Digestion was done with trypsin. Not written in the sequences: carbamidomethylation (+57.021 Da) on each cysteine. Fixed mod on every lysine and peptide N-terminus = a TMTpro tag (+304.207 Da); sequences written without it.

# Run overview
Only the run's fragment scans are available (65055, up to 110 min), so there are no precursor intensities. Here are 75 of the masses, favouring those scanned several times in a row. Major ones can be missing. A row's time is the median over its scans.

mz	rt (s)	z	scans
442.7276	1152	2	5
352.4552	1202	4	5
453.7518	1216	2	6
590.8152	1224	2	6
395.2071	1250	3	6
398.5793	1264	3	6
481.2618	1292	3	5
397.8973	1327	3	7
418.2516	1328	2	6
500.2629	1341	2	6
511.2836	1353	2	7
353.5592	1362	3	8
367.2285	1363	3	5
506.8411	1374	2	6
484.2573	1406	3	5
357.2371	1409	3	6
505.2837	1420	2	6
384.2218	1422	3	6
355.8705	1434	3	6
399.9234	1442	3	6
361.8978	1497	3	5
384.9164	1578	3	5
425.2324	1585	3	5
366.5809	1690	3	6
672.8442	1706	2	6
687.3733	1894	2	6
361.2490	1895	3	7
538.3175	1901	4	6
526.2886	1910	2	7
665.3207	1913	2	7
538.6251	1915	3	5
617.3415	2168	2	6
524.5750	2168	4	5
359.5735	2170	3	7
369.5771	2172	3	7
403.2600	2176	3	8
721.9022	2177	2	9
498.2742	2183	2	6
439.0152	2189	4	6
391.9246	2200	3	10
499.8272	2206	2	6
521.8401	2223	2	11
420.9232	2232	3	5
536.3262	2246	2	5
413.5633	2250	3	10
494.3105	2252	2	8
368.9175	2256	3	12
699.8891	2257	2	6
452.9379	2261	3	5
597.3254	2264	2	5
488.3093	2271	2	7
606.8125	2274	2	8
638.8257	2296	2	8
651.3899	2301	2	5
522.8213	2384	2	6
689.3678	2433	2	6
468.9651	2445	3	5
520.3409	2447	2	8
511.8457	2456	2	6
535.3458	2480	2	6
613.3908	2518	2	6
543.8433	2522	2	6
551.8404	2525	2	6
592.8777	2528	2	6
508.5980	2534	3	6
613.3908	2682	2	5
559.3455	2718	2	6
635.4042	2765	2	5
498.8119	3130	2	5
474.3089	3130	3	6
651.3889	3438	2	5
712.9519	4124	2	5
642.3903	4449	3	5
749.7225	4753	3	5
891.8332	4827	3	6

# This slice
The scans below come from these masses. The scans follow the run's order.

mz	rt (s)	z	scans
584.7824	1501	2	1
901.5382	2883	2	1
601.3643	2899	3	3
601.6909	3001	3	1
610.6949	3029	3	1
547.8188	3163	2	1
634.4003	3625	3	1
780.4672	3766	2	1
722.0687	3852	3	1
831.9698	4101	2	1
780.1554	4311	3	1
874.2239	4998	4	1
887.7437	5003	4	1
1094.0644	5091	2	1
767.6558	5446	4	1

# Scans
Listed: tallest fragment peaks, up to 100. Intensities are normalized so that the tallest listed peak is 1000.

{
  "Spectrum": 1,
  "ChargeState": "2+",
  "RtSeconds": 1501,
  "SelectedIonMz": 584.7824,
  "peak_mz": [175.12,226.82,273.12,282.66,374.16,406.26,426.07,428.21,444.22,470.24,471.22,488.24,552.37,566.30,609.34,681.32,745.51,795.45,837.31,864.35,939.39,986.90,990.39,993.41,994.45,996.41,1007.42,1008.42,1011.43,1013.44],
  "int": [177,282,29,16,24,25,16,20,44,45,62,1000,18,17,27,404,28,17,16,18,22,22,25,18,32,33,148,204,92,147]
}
Shortlist:
1. TCDPTDR [fairly confident]
Peak annotations:
175.12 → y1
273.12 → y2-NH3
374.16 → y3-NH3
406.26 → b1
470.24 → y4-H2O
471.22 → y4-NH3
488.24 → y4
566.30 → b2
681.32 → b3
994.45 → b6

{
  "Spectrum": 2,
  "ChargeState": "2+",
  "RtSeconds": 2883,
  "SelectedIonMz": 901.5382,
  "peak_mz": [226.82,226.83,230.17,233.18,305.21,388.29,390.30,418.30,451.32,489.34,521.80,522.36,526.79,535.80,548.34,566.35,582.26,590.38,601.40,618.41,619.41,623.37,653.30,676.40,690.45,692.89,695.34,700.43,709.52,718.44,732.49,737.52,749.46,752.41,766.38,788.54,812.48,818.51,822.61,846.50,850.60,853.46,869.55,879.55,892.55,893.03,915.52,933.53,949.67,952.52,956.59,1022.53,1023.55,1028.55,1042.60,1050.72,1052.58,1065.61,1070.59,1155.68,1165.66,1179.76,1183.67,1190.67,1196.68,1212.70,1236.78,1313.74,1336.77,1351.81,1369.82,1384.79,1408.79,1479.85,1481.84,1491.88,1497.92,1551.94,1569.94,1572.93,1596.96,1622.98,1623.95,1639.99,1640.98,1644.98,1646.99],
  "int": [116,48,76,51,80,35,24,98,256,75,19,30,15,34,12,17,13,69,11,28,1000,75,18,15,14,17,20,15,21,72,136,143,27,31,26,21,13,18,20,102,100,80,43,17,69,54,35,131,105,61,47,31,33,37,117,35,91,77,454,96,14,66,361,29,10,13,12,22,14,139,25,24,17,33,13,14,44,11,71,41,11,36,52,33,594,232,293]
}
Shortlist:
1. LATQQSHIPAK [confident]
Peak annotations:
305.21 → cleaved tag
390.30 → a1
418.30 → b1
451.32 → y1
489.34 → b2
522.36 → y2
526.79 → b7-H2O++
535.80 → b7++
590.38 → b3
601.40 → y3-H2O
619.41 → y3
690.45 → a4
692.89 → y10++
700.43 → b4-H2O
718.44 → b4
732.49 → y4
818.51 → a5
846.50 → b5
869.55 → y5
893.03 → prec-NH3++
915.52 → b6-H2O
933.53 → b6
956.59 → y6
1042.60 → a7
1052.58 → b7-H2O
1070.59 → b7
1155.68 → a8
1165.66 → b8-H2O
1183.67 → b8
1212.70 → y8
1313.74 → y9
1384.79 → y10

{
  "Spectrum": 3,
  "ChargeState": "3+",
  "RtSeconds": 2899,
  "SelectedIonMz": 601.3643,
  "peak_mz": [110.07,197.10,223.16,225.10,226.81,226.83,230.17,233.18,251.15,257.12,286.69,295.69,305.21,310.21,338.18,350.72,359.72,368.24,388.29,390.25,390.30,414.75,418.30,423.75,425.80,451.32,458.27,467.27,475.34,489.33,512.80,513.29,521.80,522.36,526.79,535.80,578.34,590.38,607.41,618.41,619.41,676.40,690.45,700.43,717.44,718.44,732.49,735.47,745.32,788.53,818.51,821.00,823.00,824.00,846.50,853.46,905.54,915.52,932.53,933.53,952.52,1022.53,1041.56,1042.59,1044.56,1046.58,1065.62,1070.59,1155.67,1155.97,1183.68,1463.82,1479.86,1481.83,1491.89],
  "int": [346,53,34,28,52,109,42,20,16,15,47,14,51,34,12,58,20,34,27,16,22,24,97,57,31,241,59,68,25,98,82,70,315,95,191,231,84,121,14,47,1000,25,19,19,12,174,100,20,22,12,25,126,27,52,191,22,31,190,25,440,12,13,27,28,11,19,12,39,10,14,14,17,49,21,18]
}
The same neutral mass as scan 2, at another charge and at about the same time. The peaks in common include scan 2's b6, b7, b7++, b8, y1, y2, y3 and y4.
Shortlist:
1. LATQQSHIPAK [confident]
Peak annotations:
110.07 → immonium H
197.10 → int SH-CO
223.16 → int HI-CO
225.10 → int SH
251.15 → int HI
257.12 → int QQ
305.21 → cleaved tag
310.21 → y3++
338.18 → int SHI
390.30 → a1
418.30 → b1
451.32 → y1
489.33 → b2
522.36 → y2
526.79 → b7-H2O++
535.80 → b7++
590.38 → b3
619.41 → y3
690.45 → a4
700.43 → b4-H2O
718.44 → b4
732.49 → y4
818.51 → a5
846.50 → b5
905.54 → a6
915.52 → b6-H2O
933.53 → b6
1070.59 → b7
1183.68 → b8

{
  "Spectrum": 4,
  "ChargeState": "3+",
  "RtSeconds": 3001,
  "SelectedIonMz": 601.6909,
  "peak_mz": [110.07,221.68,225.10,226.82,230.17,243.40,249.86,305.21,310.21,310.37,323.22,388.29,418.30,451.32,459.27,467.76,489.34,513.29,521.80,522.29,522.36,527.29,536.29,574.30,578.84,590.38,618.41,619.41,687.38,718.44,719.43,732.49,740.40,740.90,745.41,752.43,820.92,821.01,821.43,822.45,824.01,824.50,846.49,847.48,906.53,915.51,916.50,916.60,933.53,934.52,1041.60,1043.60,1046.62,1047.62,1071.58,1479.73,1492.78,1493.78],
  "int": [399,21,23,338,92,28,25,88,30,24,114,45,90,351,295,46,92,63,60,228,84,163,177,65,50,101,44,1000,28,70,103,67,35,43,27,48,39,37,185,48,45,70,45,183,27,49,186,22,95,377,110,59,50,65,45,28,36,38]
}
Compared with scan 3, this peptide measures about 0.98 Da heavier. Recurring here: that scan's b2, b3, b4, y1, y2, y3, y3++ and y4. Moved by the same mass, divided by the ion's charge: that scan's b5 to 847.48, b6 to 934.52, b7 to 1071.58, b7++ to 536.29.
Shortlist:
1. LATQQ[Deamidated]SHIPAK [leaning]
2. LATQ[Deamidated]QSHIPAK [doubtful]
The site of the modification is ambiguous.
Peak annotations (best match):
110.07 → immonium H
225.10 → int SH
305.21 → cleaved tag
310.21 → y3++
418.30 → b1
451.32 → y1
489.34 → b2
522.36 → y2
527.29 → b7-H2O++
536.29 → b7++
590.38 → b3
619.41 → y3
718.44 → b4
732.49 → y4
847.48 → b5
916.50 → b6-H2O
934.52 → b6
1071.58 → b7

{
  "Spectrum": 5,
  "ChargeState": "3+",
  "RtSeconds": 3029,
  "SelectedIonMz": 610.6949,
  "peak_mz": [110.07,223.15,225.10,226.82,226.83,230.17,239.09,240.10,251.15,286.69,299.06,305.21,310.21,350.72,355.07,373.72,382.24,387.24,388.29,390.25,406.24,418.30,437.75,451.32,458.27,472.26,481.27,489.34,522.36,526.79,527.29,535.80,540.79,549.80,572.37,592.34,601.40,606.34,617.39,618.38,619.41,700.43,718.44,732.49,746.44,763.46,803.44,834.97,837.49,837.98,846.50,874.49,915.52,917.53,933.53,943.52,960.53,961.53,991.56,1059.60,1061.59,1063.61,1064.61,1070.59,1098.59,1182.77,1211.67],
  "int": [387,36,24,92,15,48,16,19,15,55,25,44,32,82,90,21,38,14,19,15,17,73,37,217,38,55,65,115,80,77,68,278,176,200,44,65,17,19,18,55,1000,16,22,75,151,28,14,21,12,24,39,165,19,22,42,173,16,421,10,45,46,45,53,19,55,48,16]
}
Against scan 3, this peptide measures about 27.99 Da heavier. The peaks in common include that scan's b1, b2, y1, y2, y3, y3++ and y4. Shifted by that mass: that scan's b3 to 618.38, b4 to 746.44, b5 to 874.49, b6 to 961.53, b7 to 1098.59.
Shortlist:
1. LAT[Formyl]QQSHIPAK [fairly confident]
Peak annotations:
110.07 → immonium H
223.15 → int HI-CO
225.10 → int SH
251.15 → int HI
305.21 → cleaved tag
310.21 → y3++
418.30 → b1
451.32 → y1
489.34 → b2
522.36 → y2
540.79 → b7-H2O++
549.80 → b7++
601.40 → y3-H2O
606.34 → b8++
618.38 → b3
619.41 → y3
718.44 → a4
732.49 → y4
746.44 → b4
846.50 → a5
874.49 → b5
933.53 → a6
943.52 → b6-H2O
961.53 → b6
1070.59 → a7
1098.59 → b7
1211.67 → b8

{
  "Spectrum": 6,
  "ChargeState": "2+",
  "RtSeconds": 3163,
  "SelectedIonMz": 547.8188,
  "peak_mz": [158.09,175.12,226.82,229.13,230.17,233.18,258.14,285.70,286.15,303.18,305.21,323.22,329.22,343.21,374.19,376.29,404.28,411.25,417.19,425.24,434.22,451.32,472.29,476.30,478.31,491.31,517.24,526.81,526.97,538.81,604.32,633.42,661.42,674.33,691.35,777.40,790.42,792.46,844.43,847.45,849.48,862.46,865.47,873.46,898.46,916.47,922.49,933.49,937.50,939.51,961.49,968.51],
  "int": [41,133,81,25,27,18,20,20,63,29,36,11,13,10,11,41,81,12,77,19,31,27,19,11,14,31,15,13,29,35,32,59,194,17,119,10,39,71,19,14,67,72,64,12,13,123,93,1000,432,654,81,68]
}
Shortlist:
1. VSGIMGAR [confident]
Peak annotations:
158.09 → y1-NH3
175.12 → y1
229.13 → y2-NH3
258.14 → int SGI
286.15 → y3-NH3
303.18 → y3
305.21 → cleaved tag
376.29 → a1
404.28 → b1
417.19 → y4-NH3
434.22 → y4
491.31 → b2
538.81 → prec-H2O++
604.32 → y6
633.42 → a4
661.42 → b4
674.33 → y7-NH3
691.35 → y7
792.46 → b5
849.48 → b6

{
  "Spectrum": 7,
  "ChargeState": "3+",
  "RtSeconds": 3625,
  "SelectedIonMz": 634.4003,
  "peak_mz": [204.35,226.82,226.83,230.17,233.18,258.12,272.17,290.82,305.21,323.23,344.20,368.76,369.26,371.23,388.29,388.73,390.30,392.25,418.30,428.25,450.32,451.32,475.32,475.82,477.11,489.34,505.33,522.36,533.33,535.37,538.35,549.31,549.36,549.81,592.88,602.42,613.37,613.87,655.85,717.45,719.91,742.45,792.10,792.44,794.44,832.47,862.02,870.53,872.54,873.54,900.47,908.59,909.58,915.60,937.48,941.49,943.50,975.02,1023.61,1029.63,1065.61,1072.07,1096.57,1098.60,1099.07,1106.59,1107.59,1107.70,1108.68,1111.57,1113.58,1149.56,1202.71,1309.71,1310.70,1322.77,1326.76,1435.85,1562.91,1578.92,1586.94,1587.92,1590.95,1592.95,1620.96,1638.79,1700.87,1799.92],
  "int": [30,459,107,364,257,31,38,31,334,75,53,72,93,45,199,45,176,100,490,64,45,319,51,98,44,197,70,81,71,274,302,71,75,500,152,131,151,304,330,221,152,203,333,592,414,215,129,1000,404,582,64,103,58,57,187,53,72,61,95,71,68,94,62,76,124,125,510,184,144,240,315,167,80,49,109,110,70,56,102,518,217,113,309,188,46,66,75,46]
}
Shortlist:
1. IAIDDKVSK [confident]
Peak annotations:
305.21 → cleaved tag
390.30 → a1
418.30 → b1
451.32 → y1
489.34 → b2
535.37 → y4++
538.35 → y2
592.88 → y5++
602.42 → b3
717.45 → b4
742.45 → y8++
832.47 → b5

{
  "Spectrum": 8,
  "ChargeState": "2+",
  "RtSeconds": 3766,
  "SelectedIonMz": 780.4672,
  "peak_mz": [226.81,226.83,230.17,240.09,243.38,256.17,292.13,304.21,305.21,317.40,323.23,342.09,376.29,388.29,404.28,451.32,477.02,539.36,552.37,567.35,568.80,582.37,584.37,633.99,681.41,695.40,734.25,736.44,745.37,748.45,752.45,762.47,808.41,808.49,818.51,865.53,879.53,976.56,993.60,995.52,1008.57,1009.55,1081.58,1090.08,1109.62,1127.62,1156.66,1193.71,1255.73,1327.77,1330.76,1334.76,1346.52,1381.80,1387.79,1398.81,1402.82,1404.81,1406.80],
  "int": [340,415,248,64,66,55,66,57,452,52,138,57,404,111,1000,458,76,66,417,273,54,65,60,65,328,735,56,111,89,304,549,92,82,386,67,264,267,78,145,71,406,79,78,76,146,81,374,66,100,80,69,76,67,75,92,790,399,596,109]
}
Shortlist:
1. VYQLAETK [confident]
Peak annotations:
292.13 → int YQ
305.21 → cleaved tag
376.29 → a1
404.28 → b1
451.32 → y1
539.36 → a2
552.37 → y2
567.35 → b2
681.41 → y3
695.40 → b3
752.45 → y4
808.49 → b4
865.53 → y5
879.53 → b5
976.56 → y6-NH3
993.60 → y6
1008.57 → b6
1109.62 → b7
1156.66 → y7

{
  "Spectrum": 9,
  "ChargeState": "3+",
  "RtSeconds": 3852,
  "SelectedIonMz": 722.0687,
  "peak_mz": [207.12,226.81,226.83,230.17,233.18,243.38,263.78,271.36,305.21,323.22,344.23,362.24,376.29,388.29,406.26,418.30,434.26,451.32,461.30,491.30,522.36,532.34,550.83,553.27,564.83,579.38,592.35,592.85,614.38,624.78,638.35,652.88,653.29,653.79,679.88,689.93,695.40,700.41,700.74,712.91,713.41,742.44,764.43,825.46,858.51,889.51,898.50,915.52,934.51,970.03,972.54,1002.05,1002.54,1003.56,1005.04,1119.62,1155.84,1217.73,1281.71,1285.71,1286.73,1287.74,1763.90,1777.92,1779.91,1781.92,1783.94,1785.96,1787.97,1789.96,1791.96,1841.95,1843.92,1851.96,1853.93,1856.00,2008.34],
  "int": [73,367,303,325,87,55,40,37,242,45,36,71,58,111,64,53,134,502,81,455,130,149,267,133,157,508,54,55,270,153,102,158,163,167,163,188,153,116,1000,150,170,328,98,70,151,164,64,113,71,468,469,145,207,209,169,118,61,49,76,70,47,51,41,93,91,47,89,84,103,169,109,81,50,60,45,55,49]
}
Shortlist:
1. EKDFM[Oxidation]FYGAK [confident]
Peak annotations:
305.21 → cleaved tag
406.26 → a1
434.26 → b1
451.32 → y1
491.30 → b3++
522.36 → y2
564.83 → b4++
579.38 → y3
638.35 → b5++
695.40 → int KDF
700.74 → prec-CH4SO+++
742.44 → y4
889.51 → y5
972.54 → y6-CH4SO
1119.62 → y7-CH4SO

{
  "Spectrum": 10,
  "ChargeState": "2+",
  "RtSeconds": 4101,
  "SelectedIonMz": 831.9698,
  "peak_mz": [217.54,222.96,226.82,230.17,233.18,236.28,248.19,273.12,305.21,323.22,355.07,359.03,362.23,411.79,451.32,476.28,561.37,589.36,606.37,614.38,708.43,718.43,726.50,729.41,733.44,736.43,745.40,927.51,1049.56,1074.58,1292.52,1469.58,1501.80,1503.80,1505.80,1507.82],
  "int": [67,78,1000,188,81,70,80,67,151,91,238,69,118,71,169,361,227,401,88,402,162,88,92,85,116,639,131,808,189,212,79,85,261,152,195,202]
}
Shortlist:
1. GNIFPTDYK [confident]
Peak annotations:
305.21 → cleaved tag
362.23 → b1
451.32 → y1
476.28 → b2
561.37 → a3
589.36 → b3
614.38 → y2
708.43 → a4
729.41 → y3
736.43 → b4
927.51 → y5
1049.56 → b7
1074.58 → y6

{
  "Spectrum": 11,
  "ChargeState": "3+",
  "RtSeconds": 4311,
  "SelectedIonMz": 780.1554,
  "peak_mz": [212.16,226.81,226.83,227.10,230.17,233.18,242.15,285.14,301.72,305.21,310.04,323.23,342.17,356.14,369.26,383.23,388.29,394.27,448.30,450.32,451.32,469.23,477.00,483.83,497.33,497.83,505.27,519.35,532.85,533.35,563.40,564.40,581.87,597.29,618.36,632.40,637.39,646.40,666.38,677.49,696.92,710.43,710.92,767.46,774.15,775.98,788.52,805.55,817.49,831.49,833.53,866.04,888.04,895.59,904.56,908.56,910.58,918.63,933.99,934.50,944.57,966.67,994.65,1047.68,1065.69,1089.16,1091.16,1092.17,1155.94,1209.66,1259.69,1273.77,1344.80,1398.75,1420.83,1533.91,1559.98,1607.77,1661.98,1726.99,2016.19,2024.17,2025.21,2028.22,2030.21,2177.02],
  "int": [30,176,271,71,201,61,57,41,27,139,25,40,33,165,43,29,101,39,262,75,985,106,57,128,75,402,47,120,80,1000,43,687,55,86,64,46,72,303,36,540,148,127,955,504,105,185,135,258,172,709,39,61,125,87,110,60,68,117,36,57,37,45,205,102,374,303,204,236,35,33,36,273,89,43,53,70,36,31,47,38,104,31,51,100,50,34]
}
Shortlist:
1. KGTVAPEELQLIK [confident]
Peak annotations:
227.10 → int PE
242.15 → int LQ
305.21 → cleaved tag
356.14 → int PEE
369.26 → b1++
448.30 → b3++
451.32 → y1
469.23 → int PEEL
497.83 → b4++
533.35 → b5++
564.40 → y2
581.87 → b6++
597.29 → int PEELQ
637.39 → y8++
646.40 → b7++
677.49 → y3
710.92 → b8++
767.46 → b9++
774.15 → prec-H2O+++
788.52 → y4-NH3
805.55 → y4
831.49 → b10++
888.04 → b11++
895.59 → b3
918.63 → y5
944.57 → b12++
966.67 → a4
994.65 → b4
1047.68 → y6
1065.69 → b5
1273.77 → y8
1344.80 → y9
1420.83 → b8
1533.91 → b9
1661.98 → b10

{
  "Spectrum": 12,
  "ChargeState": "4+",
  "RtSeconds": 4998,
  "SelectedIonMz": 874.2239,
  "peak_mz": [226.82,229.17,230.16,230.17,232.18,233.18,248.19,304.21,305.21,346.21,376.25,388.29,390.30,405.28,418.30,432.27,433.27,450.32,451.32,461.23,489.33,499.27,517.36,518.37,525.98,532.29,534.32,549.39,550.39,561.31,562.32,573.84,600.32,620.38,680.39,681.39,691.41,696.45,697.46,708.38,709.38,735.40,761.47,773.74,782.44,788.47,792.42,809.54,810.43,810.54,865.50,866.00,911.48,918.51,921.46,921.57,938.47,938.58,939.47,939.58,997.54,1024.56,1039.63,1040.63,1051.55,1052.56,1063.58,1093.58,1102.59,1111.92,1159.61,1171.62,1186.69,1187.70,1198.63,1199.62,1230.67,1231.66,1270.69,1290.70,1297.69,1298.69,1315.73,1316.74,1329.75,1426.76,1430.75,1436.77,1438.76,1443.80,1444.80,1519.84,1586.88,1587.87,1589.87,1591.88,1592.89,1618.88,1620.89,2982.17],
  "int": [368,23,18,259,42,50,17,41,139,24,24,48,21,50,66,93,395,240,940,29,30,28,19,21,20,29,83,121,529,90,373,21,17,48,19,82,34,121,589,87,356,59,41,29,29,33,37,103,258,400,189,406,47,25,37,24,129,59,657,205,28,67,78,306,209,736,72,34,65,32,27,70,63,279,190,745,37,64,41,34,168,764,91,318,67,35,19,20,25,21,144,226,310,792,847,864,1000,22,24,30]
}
Shortlist:
1. AIMASDLGLNPNSAGSDIRVPLPPLTEERR [fairly confident]
Peak annotations:
305.21 → cleaved tag
376.25 → b1
489.33 → b2
499.27 → y8++
525.98 → y13+++
620.38 → b3
691.41 → b4
735.40 → y20+++
788.47 → y13++
997.54 → y8
1063.58 → b8
1102.59 → y20++
1159.61 → y21++
1290.70 → b10
1297.69 → b23++
Probably co-isolated: QEFTELFVK (2+), giving y1 451.32, y2 550.39, b2 562.32, y3 697.46, b3 709.38, b4 810.43, y4 810.54, b5 939.47, y5 939.58, y6 1040.63, b6 1052.56, y7 1187.70, b7 1199.62, b8 1298.69, y8 1316.74

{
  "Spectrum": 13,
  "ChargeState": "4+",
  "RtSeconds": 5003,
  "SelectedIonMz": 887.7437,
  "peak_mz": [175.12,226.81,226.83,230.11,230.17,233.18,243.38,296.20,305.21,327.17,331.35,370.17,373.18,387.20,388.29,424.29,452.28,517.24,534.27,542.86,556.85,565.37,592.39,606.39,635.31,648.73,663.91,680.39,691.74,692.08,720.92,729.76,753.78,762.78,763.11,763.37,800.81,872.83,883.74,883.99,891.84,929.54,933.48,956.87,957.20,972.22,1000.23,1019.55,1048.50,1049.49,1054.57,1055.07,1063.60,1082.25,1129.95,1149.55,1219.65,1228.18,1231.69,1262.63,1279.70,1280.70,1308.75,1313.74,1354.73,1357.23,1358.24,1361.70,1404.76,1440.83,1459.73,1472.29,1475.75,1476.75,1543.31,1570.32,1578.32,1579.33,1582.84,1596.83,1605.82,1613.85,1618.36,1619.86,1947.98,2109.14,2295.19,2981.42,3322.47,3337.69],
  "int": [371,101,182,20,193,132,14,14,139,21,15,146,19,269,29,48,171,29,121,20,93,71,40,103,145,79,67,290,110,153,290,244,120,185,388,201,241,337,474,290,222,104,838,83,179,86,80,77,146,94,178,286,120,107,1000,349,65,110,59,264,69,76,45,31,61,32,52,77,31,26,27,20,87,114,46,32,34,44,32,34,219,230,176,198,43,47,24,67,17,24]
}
Shortlist:
1. FIDKVNDAKENVLTDGIQTFPDR [confident]
Peak annotations:
175.12 → y1
230.11 → int QT
305.21 → cleaved tag
370.17 → y3-NH3
373.18 → y6-H2O++
387.20 → y3
424.29 → a1
452.28 → b1
517.24 → y4-NH3
534.27 → y4
556.85 → b4++
565.37 → b2
606.39 → b5++
635.31 → y5
648.73 → b9+++
680.39 → b3
691.74 → b10+++
692.08 → b10+++ 13C
720.92 → b7++
729.76 → b11+++
762.78 → b12+++
763.11 → b12+++ 13C
763.37 → y6
933.48 → y8
956.87 → y20+++
957.20 → y20+++ 13C
1048.50 → y9
1054.57 → y16++
1055.07 → y16++ 13C
1149.55 → y10
1262.63 → y11
1361.70 → y12
1440.83 → b7
1475.75 → y13
1476.75 → y13 13C

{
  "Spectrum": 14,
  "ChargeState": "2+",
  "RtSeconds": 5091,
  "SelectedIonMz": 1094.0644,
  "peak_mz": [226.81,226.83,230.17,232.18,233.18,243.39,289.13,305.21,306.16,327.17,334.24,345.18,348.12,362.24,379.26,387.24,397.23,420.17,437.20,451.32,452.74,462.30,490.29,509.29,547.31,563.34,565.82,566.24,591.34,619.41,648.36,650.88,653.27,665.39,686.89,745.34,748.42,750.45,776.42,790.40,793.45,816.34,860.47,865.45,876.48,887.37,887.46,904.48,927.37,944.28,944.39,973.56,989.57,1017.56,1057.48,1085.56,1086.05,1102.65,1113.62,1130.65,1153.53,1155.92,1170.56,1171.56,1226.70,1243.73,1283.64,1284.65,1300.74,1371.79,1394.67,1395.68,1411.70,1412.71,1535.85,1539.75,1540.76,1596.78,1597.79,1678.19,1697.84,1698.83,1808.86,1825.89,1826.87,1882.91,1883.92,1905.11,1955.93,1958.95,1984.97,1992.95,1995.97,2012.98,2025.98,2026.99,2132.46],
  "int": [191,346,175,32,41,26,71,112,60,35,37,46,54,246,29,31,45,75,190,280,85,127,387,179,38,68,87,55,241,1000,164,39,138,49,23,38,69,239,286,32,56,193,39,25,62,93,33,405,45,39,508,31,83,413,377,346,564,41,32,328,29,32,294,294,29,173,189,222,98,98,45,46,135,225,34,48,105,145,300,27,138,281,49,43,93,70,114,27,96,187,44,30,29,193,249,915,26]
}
Shortlist:
1. GQTGQQLLLGAYSEMMR [confident]
Peak annotations:
289.13 → y2-NH3
305.21 → cleaved tag
306.16 → y2
334.24 → a1
348.12 → int SEM
362.24 → b1
420.17 → y3-NH3
437.20 → y3
462.30 → a2
490.29 → b2
563.34 → a3
566.24 → y4
591.34 → b3
648.36 → b4
653.27 → y5
748.42 → a5
776.42 → b5
816.34 → y6
876.48 → a6
887.37 → y7
904.48 → b6
927.37 → y8-NH3
944.39 → y8
989.57 → a7
1017.56 → b7
1057.48 → y9
1085.56 → prec-NH3++
1086.05 → prec-NH3++ 13C
1102.65 → a8
1113.62 → b8-NH3
1130.65 → b8
1153.53 → y10-NH3
1170.56 → y10
1171.56 → y10 13C
1226.70 → b9-NH3
1243.73 → b9
1283.64 → y11
1284.65 → y11 13C
1300.74 → b10
1371.79 → b11
1394.67 → y12-NH3
1395.68 → y12-NH3 13C
1411.70 → y12
1412.71 → y12 13C
1539.75 → y13
1596.78 → y14
1697.84 → y15
1808.86 → y16-NH3
1825.89 → y16
1995.97 → b16-NH3

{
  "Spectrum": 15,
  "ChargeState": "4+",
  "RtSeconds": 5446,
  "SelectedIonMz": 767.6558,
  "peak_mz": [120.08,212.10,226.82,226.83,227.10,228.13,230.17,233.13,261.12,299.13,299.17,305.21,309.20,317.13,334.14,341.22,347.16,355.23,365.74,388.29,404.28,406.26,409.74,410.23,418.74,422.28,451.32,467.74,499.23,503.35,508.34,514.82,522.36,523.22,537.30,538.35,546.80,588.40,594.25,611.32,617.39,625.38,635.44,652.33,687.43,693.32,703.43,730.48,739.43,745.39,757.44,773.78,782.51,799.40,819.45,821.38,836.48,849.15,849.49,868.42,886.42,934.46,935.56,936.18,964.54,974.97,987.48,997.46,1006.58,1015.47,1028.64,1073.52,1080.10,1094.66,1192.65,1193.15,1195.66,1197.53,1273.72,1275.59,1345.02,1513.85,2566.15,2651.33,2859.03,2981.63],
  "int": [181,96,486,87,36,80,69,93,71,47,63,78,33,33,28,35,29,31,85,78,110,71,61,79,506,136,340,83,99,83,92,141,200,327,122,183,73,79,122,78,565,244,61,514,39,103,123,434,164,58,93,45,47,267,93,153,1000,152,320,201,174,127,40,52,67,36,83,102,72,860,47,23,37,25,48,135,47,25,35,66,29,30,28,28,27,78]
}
Shortlist:
1. TMDFSEPYFDAVQLIAVPNSSK [confident]
Peak annotations:
120.08 → immonium F
212.10 → int PN
227.10 → int EP
228.13 → int VQ
233.13 → int PY-CO
261.12 → int PY
299.13 → int PNS
299.17 → int AVQ
305.21 → cleaved tag
334.14 → int FDA
341.22 → int VQL
355.23 → int QLI
406.26 → b1
409.74 → y5-H2O++
410.23 → y5-NH3++
418.74 → y5++
451.32 → y1
523.22 → int PYFD
537.30 → b2
538.35 → y2
594.25 → int PYFDA
625.38 → y3
652.33 → b3
693.32 → int PYFDAV
739.43 → y4
799.40 → b4
819.45 → y5-NH3
836.48 → y5
868.42 → b5-H2O
886.42 → b5
987.48 → a6
997.46 → b6-H2O
1006.58 → y7
1015.47 → b6
1275.59 → b8

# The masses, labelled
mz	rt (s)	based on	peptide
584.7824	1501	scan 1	TCDPTDR
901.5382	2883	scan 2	LATQQSHIPAK
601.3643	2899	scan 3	LATQQSHIPAK
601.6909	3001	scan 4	LATQQ[Deamidated]SHIPAK (site uncertain)
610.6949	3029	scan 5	LAT[Formyl]QQSHIPAK
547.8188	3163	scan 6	VSGIMGAR
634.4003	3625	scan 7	IAIDDKVSK
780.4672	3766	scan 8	VYQLAETK
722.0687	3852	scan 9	EKDFM[Oxidation]FYGAK
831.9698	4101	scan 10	GNIFPTDYK
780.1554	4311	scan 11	KGTVAPEELQLIK
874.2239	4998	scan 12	AIMASDLGLNPNSAGSDIRVPLPPLTEERR
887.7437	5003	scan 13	FIDKVNDAKENVLTDGIQTFPDR
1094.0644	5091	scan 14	GQTGQQLLLGAYSEMMR
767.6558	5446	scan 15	TMDFSEPYFDAVQLIAVPNSSK